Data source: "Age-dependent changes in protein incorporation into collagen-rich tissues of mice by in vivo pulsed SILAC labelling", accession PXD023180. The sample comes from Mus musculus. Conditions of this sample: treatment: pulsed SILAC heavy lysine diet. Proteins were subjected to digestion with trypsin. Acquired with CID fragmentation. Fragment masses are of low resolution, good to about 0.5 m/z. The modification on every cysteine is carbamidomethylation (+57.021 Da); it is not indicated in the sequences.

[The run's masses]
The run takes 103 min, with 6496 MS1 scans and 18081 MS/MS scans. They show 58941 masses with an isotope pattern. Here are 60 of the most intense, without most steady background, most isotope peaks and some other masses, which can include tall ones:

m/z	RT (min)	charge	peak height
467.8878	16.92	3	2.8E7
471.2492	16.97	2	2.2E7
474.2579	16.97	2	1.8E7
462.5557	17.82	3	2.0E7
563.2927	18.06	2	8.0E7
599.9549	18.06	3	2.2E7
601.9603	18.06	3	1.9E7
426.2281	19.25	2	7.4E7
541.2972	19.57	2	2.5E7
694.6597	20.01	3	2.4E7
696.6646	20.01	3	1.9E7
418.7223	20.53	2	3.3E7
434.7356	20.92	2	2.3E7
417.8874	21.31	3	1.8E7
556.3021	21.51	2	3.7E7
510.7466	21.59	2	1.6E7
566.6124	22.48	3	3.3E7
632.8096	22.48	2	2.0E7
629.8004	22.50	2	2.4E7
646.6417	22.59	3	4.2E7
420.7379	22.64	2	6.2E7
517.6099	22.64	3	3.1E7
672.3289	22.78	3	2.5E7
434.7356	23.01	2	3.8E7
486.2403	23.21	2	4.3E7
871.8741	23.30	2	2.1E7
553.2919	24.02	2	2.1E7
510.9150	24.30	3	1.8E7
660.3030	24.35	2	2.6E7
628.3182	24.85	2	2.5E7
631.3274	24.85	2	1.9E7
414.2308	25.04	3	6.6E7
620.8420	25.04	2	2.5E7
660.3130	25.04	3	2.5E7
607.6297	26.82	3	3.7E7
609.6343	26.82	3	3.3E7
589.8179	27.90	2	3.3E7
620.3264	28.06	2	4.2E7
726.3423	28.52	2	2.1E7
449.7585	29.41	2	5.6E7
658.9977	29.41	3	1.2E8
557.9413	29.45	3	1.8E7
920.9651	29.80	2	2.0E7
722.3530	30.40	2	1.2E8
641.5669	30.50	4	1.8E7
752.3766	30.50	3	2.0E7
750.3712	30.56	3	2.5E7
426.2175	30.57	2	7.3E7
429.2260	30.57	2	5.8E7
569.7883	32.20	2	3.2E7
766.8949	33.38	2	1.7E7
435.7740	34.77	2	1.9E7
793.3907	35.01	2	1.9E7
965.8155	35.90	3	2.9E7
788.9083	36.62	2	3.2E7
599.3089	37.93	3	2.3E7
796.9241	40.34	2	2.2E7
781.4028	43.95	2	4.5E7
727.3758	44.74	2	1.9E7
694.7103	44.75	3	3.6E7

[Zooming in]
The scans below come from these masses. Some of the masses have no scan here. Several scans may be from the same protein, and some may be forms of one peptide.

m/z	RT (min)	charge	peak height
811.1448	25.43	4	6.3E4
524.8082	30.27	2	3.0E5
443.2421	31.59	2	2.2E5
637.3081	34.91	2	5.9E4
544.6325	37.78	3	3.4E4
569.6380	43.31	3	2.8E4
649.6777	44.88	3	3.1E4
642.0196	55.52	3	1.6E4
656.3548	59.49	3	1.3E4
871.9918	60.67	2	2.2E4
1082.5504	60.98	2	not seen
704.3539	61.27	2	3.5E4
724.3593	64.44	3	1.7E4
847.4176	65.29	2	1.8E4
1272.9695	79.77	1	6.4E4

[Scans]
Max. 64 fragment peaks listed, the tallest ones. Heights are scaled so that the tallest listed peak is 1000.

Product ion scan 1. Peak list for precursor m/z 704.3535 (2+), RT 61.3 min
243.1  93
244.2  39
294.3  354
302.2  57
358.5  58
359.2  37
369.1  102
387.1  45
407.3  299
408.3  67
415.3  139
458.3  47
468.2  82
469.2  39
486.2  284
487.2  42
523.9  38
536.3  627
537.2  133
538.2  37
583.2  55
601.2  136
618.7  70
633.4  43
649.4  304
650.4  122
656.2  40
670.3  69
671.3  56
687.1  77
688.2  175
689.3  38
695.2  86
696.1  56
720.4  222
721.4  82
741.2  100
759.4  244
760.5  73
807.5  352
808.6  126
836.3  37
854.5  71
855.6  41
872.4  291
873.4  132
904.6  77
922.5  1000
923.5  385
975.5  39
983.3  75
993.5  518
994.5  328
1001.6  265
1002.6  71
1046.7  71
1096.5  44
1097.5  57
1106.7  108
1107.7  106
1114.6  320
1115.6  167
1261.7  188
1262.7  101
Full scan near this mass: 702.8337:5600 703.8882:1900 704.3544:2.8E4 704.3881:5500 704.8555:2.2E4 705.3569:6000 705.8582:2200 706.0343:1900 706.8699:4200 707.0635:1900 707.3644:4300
Annotation: 294.3 y_2 | 407.3 y_3 | 536.3 y_4 | 649.4 y_5 | 720.4 y_6 | 807.5 y_7 | 922.5 y_8 | 993.5 y_9 | 1106.7 y_10 | 302.2 b_3 | 415.3 b_4 | 486.2 b_5 | 601.2 b_6 | 688.2 b_7 | 759.4 b_8 | 872.4 b_9 | 1001.6 b_10 | 1114.6 b_11 | 1261.7 b_12 | 904.6 y_8-H2O | 975.5 y_9-H2O | 468.2 b_5-H2O | 583.2 b_6-H2O | 670.3 b_7-H2O | 854.5 b_9-H2O | 1096.5 b_11-H2O | 387.1 a_4 | 458.3 a_5 | 695.2 prec-H2O 2+ | 408.3 y_3 M+1 | 487.2 b_5 M+1 | 537.2 y_4 M+1 | 650.4 y_5 M+1 | 689.3 b_7 M+1 | 721.4 y_6 M+1 | 760.5 b_8 M+1 | 808.6 y_7 M+1 | 855.6 b_9-H2O M+1 | 873.4 b_9 M+1 | 923.5 y_8 M+1 | 994.5 y_9 M+1 | 1002.6 b_10 M+1 | 1115.6 b_11 M+1 | 1262.7 b_12 M+1
Top candidate: GDELADSALEIFK [99%]

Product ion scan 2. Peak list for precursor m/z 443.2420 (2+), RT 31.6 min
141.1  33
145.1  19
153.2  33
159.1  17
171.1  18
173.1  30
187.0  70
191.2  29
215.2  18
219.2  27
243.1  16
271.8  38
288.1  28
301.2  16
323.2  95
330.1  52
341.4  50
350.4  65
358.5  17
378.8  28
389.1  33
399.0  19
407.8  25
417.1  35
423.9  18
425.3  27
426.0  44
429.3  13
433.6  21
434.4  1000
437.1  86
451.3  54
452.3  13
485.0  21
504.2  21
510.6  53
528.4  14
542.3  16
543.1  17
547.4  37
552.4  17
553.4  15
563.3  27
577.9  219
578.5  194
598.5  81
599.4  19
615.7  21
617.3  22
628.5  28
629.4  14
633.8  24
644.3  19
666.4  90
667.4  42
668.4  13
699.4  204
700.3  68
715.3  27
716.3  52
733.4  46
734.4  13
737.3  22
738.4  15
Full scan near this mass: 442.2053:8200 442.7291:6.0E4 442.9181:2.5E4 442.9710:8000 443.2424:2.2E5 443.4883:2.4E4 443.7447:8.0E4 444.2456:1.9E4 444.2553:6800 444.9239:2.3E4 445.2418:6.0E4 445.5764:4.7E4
Annotation: 153.2 y_1 | 323.2 y_3 | 451.3 y_4 | 598.5 y_5 | 699.4 y_6 | 187.0 b_2 | 288.1 b_3 | 563.3 b_5 | 733.4 b_7 | 715.3 b_7-H2O | 716.3 b_7-NH3 | 434.4 prec-H2O 2+ | 452.3 y_4 M+1 | 599.4 y_5 M+1 | 700.3 y_6 M+1 | 734.4 b_7 M+1
Top candidate: ADTFQGLK[Label:13C(6)] [99%]

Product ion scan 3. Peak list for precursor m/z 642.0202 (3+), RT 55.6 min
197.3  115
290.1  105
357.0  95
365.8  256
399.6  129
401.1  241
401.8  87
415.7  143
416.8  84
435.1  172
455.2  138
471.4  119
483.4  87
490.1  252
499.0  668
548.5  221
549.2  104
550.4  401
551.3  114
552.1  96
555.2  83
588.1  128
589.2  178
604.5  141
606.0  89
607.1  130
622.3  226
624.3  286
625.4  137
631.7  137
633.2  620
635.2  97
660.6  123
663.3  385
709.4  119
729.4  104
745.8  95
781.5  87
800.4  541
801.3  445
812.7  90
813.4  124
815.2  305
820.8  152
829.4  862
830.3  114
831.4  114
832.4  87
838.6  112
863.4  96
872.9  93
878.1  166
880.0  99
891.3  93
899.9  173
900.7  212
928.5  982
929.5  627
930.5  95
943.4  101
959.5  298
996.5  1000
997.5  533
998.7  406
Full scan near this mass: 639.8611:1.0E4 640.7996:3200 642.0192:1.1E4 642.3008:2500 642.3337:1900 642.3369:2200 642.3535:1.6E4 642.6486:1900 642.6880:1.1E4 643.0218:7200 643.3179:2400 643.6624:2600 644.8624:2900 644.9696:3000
Annotation: 435.1 y_3 | 550.4 y_4 | 663.3 y_5 | 800.4 y_6 | 996.5 y_8 | 499.0 y_8 2+ | 548.5 y_9 2+ | 633.2 b_5 | 829.4 b_7 | 928.5 b_8 | 880.0 b_15 2+ | 551.3 y_4 M+1 | 830.3 b_7 M+1 | 929.5 b_8 M+1 | 997.5 y_8 M+1
Top candidate: DRPTYPVVPVHLDRLF [99%]

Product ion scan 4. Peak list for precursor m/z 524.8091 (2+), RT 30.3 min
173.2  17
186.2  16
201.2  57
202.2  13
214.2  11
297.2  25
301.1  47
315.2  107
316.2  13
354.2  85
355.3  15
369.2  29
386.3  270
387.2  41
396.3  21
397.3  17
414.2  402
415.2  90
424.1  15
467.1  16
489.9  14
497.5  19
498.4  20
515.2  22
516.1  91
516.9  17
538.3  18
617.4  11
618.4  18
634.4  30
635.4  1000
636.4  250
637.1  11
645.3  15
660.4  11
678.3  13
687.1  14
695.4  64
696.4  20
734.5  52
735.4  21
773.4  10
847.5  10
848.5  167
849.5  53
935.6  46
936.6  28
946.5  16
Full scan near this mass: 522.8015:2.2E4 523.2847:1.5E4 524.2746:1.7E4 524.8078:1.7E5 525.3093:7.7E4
Annotation: 354.2 y_3 | 635.4 y_6 | 734.5 y_7 | 848.5 y_8 | 935.6 y_9 | 201.2 b_2 | 315.2 b_3 | 414.2 b_4 | 695.4 b_7 | 297.2 b_3-H2O | 396.3 b_4-H2O | 386.3 a_4 | 516.1 prec-H2O 2+ | 355.3 y_3 M+1 | 415.2 b_4 M+1 | 636.4 y_6 M+1 | 696.4 b_7 M+1 | 735.4 y_7 M+1 | 849.5 y_8 M+1 | 936.6 y_9 M+1
Top candidate: ISNVPAISNK[Label:13C(6)] [99%]

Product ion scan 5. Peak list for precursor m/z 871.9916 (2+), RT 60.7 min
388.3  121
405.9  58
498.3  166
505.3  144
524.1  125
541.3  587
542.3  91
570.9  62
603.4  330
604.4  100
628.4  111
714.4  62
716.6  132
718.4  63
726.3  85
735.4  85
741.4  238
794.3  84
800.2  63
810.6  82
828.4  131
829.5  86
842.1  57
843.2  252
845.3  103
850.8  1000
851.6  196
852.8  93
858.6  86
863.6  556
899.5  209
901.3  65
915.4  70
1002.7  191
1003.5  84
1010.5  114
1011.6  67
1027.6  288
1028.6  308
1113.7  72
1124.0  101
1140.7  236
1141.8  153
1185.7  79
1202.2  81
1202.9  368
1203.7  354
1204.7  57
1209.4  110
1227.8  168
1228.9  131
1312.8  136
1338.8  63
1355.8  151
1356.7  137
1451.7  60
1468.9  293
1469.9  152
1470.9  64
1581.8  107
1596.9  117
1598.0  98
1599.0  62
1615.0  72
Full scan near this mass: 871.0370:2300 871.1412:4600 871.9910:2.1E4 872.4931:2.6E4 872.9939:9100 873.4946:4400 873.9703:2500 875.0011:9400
Annotation: 388.3 y_3 | 603.4 y_5 | 716.6 y_6 | 1002.7 y_9 | 1202.9 y_11 | 794.3 y_14 2+ | 541.3 b_4 | 628.4 b_5 | 741.4 b_6 | 899.5 b_8 | 1027.6 b_9 | 1140.7 b_10 | 570.9 b_10 2+ | 1227.8 b_11 | 1355.8 b_12 | 1468.9 b_13 | 1596.9 b_14 | 498.3 y_4-H2O | 1185.7 y_11-NH3 | 810.6 b_7-H2O | 1010.5 b_9-NH3 | 1338.8 b_12-NH3 | 542.3 b_4 M+1 | 604.4 y_5 M+1 | 1011.6 b_9-NH3 M+1 | 1141.8 b_10 M+1 | 1228.9 b_11 M+1 | 1356.7 b_12 M+1 | 1469.9 b_13 M+1 | 1598.0 b_14 M+1
Top candidate: [Carbamyl]-IRIDSLSAQLSQLQK [80%]

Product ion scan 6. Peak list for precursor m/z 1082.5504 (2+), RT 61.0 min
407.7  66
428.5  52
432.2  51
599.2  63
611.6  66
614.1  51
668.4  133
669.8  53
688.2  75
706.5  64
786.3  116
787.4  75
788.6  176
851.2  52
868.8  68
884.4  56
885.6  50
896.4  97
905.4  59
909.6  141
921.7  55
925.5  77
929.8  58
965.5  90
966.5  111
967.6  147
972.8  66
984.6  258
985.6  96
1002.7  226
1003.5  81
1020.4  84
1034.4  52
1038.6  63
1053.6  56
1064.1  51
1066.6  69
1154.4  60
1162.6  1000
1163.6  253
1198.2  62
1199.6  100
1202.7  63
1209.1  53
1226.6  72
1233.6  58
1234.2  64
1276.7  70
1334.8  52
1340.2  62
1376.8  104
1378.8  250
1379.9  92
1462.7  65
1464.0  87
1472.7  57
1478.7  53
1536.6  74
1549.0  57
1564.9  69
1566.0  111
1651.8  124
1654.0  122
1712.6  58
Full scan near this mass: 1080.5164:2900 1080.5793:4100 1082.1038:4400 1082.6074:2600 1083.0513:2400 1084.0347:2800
Annotation: 668.4 y_6 | 909.6 y_8 | 1162.6 y_11 | 1376.8 y_13 | 1464.0 y_14 | 1564.9 y_15 | 1651.8 y_16 | 788.6 b_8 | 1002.7 b_10 | 984.6 b_10-H2O | 1566.0 b_16-H2O | 1163.6 y_11 M+1
Top candidate: DGQVISTSTLPGVQISFSDGR [90%]

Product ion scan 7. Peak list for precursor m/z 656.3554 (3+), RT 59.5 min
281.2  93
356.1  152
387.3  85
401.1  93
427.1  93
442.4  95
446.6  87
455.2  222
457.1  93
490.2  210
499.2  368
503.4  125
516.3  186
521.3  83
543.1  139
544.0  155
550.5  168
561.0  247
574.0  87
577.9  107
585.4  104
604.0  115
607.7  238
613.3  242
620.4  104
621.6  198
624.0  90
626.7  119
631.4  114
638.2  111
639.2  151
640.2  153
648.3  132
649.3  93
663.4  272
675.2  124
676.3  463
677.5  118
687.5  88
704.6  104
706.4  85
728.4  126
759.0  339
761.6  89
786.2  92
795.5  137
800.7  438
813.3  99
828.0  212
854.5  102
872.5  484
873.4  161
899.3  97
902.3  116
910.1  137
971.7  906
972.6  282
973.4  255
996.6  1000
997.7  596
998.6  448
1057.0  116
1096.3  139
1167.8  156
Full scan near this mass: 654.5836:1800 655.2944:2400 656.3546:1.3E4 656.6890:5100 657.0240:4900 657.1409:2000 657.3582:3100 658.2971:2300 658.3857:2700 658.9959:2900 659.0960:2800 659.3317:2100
Compared with scan 3, this peptide measures about 43.01 Da heavier. The peaks in common include scan 3's y_4, y_5, y_6, y_8 and y_8 2+. Moved by the same mass: scan 3's b_5 to 676.3, b_7 to 872.5, b_8 to 971.7.
Annotation: 550.5 y_4 | 663.4 y_5 | 800.7 y_6 | 996.6 y_8 | 499.2 y_8 2+ | 728.4 y_12 2+ | 604.0 y_15 3+ | 676.3 b_5 | 387.3 b_6 2+ | 872.5 b_7 | 971.7 b_8 | 1167.8 b_10 | 854.5 b_7-H2O | 677.5 b_5 M+1 | 873.4 b_7 M+1 | 972.6 b_8 M+1 | 997.7 y_8 M+1
Top candidate: [Carbamyl]-DRPTYPVVPVHLDRLF [70%]

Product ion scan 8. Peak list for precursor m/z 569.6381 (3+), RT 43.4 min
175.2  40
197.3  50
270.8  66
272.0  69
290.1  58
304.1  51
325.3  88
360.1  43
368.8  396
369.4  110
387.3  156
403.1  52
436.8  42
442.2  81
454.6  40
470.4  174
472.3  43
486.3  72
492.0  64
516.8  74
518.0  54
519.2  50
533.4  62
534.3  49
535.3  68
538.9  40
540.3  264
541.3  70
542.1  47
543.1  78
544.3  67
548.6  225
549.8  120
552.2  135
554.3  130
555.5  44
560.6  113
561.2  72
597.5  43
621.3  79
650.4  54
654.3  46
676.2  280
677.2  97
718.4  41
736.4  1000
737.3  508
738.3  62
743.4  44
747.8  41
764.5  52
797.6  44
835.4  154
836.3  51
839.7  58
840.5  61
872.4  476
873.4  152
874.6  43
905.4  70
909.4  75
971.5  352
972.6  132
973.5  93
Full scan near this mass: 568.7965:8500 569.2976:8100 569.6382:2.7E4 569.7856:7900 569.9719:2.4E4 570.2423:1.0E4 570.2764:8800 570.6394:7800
Annotation: no ion series assigned
Top candidate: none found

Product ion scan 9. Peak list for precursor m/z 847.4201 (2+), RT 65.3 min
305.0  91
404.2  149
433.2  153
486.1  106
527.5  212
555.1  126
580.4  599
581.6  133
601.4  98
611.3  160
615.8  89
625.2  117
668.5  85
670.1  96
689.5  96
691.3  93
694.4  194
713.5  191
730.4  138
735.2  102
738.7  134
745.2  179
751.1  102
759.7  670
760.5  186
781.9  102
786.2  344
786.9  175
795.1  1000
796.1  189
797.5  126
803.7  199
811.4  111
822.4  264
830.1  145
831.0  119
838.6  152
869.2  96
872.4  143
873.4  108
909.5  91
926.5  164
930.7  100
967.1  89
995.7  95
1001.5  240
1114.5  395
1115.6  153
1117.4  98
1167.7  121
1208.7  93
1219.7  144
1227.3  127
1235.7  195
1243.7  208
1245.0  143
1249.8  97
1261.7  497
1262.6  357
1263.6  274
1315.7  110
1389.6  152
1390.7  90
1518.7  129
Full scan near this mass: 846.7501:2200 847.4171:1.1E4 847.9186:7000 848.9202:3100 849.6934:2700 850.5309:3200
Against scan 1, the neutral mass is about 286.13 Da heavier. The peaks in common include scan 1's b_5, b_6, b_9, b_10, b_11 and b_12. Shifted by that mass: that scan's y_2 to 580.4 (y_5 here), y_4 to 822.4 (y_7 here), y_8 to 1208.7 (y_11 here).
Annotation: 305.0 y_3 | 433.2 y_4 | 580.4 y_5 | 822.4 y_7 | 1208.7 y_11 | 486.1 b_5 | 601.4 b_6 | 872.4 b_9 | 1001.5 b_10 | 1114.5 b_11 | 1261.7 b_12 | 1389.6 b_13 | 759.7 b_14 2+ | 795.1 b_15 2+ | 1243.7 b_12-H2O | 838.6 prec-H2O 2+ | 581.6 y_5 M+1 | 1115.6 b_11 M+1 | 1262.6 b_12 M+1 | 1390.7 b_13 M+1
Top candidate: GDELADSALEIFKQAS [99%]

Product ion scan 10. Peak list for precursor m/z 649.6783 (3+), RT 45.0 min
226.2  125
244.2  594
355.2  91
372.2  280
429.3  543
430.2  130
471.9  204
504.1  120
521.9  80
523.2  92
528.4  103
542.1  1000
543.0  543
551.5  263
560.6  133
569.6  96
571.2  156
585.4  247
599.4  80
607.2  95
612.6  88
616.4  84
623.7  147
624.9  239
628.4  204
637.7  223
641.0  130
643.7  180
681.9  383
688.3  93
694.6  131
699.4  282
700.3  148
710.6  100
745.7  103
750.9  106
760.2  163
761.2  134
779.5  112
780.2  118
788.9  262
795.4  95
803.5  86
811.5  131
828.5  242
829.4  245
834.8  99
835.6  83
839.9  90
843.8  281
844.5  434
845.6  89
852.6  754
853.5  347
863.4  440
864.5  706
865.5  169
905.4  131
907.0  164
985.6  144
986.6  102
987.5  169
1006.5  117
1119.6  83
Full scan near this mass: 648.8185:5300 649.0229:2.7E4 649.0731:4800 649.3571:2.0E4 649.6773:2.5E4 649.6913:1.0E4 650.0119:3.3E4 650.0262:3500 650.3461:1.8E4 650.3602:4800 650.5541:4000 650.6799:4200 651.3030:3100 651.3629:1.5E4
Annotation: 244.2 y_2 | 372.2 y_3 | 429.3 y_4 | 528.4 y_5 | 585.4 y_6 | 699.4 y_7 | 828.5 y_8 | 521.9 y_10 2+ | 905.4 b_8 | 1006.5 b_9 | 504.1 b_9 2+ | 1119.6 b_10 | 560.6 b_10 2+ | 624.9 b_11 2+ | 681.9 b_12 2+ | 710.6 b_13 2+ | 760.2 b_14 2+ | 852.6 b_16 2+ | 226.2 y_2-H2O | 551.5 b_10-H2O 2+ | 779.5 b_15-H2O 2+ | 430.2 y_4 M+1 | 700.3 y_7 M+1
Top candidate: NDTGKYILTIENGVGQPK [99%]

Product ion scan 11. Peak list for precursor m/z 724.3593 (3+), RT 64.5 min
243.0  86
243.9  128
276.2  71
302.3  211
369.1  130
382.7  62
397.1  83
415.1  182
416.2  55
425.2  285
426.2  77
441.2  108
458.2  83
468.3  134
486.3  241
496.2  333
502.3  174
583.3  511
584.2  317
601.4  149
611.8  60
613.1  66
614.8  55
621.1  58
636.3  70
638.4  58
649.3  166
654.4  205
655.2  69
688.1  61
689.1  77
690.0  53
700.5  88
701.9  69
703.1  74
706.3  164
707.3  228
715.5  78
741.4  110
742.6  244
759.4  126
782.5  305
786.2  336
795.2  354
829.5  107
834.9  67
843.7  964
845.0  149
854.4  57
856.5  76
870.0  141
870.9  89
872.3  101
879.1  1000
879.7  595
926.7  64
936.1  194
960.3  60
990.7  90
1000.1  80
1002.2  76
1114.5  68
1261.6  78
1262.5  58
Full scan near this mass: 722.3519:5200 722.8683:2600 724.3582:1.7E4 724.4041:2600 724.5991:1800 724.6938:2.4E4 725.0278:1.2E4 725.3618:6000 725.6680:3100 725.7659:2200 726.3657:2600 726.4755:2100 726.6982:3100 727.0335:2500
Against scan 9, this peptide measures about 477.23 Da heavier. The peaks in common include scan 9's b_5, b_6, b_9, b_11, b_12 and b_15 2+. Moved by the same mass: scan 9's y_3 to 782.5 (y_7 here).
Annotation: 425.2 y_3 | 496.2 y_4 | 583.3 y_5 | 654.4 y_6 | 782.5 y_7 | 707.3 y_12 2+ | 742.6 y_13 2+ | 786.2 y_14 2+ | 843.7 y_15 2+ | 879.1 y_16 2+ | 1000.1 y_18 2+ | 302.3 b_3 | 415.1 b_4 | 486.3 b_5 | 601.4 b_6 | 872.3 b_9 | 1114.5 b_11 | 1261.6 b_12 | 795.2 b_15 2+ | 636.3 y_6-H2O | 870.0 y_16-H2O 2+ | 397.1 b_4-H2O | 468.3 b_5-H2O | 741.4 b_8-H2O | 854.4 b_9-H2O | 829.5 b_16-H2O 2+ | 458.2 a_5 | 759.4 b_8 or b_14 2+ | 416.2 b_4 M+1 | 426.2 y_3 M+1 | 655.2 y_6 M+1 | 1262.5 b_12 M+1
Top candidate: GDELADSALEIFKQASAYSR [99%]

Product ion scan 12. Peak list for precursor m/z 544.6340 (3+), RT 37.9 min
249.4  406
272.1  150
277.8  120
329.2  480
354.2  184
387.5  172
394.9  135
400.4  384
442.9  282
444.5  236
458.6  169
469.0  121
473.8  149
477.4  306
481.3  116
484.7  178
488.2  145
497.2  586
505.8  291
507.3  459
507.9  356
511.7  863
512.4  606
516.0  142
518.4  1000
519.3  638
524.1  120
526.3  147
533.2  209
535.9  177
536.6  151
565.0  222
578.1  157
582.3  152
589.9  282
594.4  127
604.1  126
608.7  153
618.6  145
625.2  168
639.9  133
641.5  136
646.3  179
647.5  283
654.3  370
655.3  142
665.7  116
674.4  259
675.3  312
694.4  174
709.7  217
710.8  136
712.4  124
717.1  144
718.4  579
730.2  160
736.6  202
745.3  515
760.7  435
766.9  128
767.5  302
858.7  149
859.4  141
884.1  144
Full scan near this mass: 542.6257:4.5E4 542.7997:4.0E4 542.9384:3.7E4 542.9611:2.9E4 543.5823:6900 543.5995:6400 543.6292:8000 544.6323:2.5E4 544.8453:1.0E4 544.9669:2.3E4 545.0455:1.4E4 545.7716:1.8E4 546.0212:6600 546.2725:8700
Annotation: 354.2 y_3 | 582.3 y_5 | 745.3 y_6 | 858.7 y_7 | 654.3 y_11 2+ | 718.4 y_12 2+ | 766.9 y_13 2+ | 511.7 y_13 3+ | 646.3 b_6 | 444.5 b_8 2+ | 639.9 b_11 2+
Top candidate: VPQAIHQLYLDSNK[Label:13C(6)] [99%]

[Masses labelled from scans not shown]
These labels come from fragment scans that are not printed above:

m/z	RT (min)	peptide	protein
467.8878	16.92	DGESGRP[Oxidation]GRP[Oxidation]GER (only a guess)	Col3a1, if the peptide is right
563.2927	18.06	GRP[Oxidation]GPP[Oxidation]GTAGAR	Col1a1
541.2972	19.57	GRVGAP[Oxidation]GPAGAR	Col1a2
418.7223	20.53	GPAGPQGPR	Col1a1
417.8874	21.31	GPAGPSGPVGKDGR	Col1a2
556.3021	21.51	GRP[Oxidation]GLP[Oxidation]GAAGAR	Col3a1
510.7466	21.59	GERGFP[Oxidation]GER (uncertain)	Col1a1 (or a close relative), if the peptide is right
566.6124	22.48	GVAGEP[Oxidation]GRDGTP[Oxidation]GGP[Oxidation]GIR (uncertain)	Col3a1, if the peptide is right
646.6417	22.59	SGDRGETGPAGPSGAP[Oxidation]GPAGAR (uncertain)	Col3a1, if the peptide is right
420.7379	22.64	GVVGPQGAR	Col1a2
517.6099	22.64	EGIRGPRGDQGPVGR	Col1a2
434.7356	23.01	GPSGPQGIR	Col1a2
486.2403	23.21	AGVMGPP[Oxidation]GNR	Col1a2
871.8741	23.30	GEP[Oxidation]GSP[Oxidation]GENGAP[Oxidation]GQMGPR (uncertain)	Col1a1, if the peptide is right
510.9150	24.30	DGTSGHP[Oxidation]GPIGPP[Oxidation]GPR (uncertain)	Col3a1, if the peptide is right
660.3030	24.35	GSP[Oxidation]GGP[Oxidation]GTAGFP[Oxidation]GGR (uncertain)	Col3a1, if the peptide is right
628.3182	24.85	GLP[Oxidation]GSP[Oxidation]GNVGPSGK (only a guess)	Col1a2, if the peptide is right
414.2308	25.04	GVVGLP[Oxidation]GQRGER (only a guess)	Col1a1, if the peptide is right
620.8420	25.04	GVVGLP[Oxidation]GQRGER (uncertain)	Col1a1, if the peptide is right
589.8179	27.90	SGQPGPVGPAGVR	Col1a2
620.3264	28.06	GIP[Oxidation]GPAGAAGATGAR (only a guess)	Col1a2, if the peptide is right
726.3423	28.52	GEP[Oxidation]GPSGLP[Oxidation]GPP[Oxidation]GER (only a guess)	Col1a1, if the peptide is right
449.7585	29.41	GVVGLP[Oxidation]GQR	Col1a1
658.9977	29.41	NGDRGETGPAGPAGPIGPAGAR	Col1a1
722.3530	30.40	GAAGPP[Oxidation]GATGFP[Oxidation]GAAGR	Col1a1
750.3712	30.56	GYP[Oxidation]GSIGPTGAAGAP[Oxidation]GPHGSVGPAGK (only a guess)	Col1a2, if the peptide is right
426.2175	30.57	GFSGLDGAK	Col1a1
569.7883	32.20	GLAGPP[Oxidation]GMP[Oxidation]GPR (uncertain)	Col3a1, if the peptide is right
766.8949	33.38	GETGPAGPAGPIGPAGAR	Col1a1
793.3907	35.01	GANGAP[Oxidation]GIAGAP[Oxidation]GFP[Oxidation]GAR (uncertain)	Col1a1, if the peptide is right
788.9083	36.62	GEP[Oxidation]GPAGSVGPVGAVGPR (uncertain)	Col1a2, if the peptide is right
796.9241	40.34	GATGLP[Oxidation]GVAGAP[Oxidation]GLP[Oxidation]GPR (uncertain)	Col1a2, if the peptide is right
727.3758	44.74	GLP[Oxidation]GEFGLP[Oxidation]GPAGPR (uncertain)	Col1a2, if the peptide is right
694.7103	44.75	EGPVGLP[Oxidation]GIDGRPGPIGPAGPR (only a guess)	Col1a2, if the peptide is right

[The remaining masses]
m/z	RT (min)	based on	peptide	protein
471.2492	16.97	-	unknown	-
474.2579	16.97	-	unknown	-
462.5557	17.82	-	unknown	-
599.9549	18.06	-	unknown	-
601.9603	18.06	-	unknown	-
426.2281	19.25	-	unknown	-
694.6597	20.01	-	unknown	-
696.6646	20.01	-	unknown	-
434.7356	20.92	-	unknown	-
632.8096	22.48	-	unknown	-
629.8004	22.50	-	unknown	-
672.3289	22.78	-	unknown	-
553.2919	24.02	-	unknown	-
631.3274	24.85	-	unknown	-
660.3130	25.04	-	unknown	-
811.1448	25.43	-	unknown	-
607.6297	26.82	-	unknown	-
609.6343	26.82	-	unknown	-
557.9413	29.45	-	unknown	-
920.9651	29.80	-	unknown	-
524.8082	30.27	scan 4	ISNVPAISNK[Label:13C(6)]	Prelp
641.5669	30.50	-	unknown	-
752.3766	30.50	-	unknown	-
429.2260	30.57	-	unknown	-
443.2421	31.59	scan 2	ADTFQGLK[Label:13C(6)]	Prelp
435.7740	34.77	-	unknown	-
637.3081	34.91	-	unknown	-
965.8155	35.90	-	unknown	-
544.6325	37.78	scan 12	VPQAIHQLYLDSNK[Label:13C(6)]	Prelp
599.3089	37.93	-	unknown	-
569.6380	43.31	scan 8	unknown	-
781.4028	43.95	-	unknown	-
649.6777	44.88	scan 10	NDTGKYILTIENGVGQPK	Ttn
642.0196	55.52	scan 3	DRPTYPVVPVHLDRLF	Rnase2b
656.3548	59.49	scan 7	[Carbamyl]-DRPTYPVVPVHLDRLF (uncertain)	Rnase2b, if the peptide is right
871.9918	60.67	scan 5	[Carbamyl]-IRIDSLSAQLSQLQK (uncertain)	Lmna, if the peptide is right
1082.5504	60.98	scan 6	DGQVISTSTLPGVQISFSDGR	Ttn
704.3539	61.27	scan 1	GDELADSALEIFK	Tgfbi
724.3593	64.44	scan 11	GDELADSALEIFKQASAYSR	Tgfbi
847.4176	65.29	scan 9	GDELADSALEIFKQAS	Tgfbi
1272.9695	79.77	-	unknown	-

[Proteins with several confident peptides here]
- Scans 1, 9 and 11: 3 peptides of Transforming growth factor-beta-induced protein ig-h3 (Tgfbi, P82198). These scans cover residues 643-662 of its 683 residues.
- Scans 2, 4 and 12: 3 peptides of Prolargin (Prelp, Q9JK53). These scans cover residues 210-217, 236-249 and 299-308 of its 378 residues.
- Scans 6 and 10: 2 peptides of Titin (Ttn, A2ASS6). These scans cover residues 42-62 and 29126-29143 of its 35213 residues.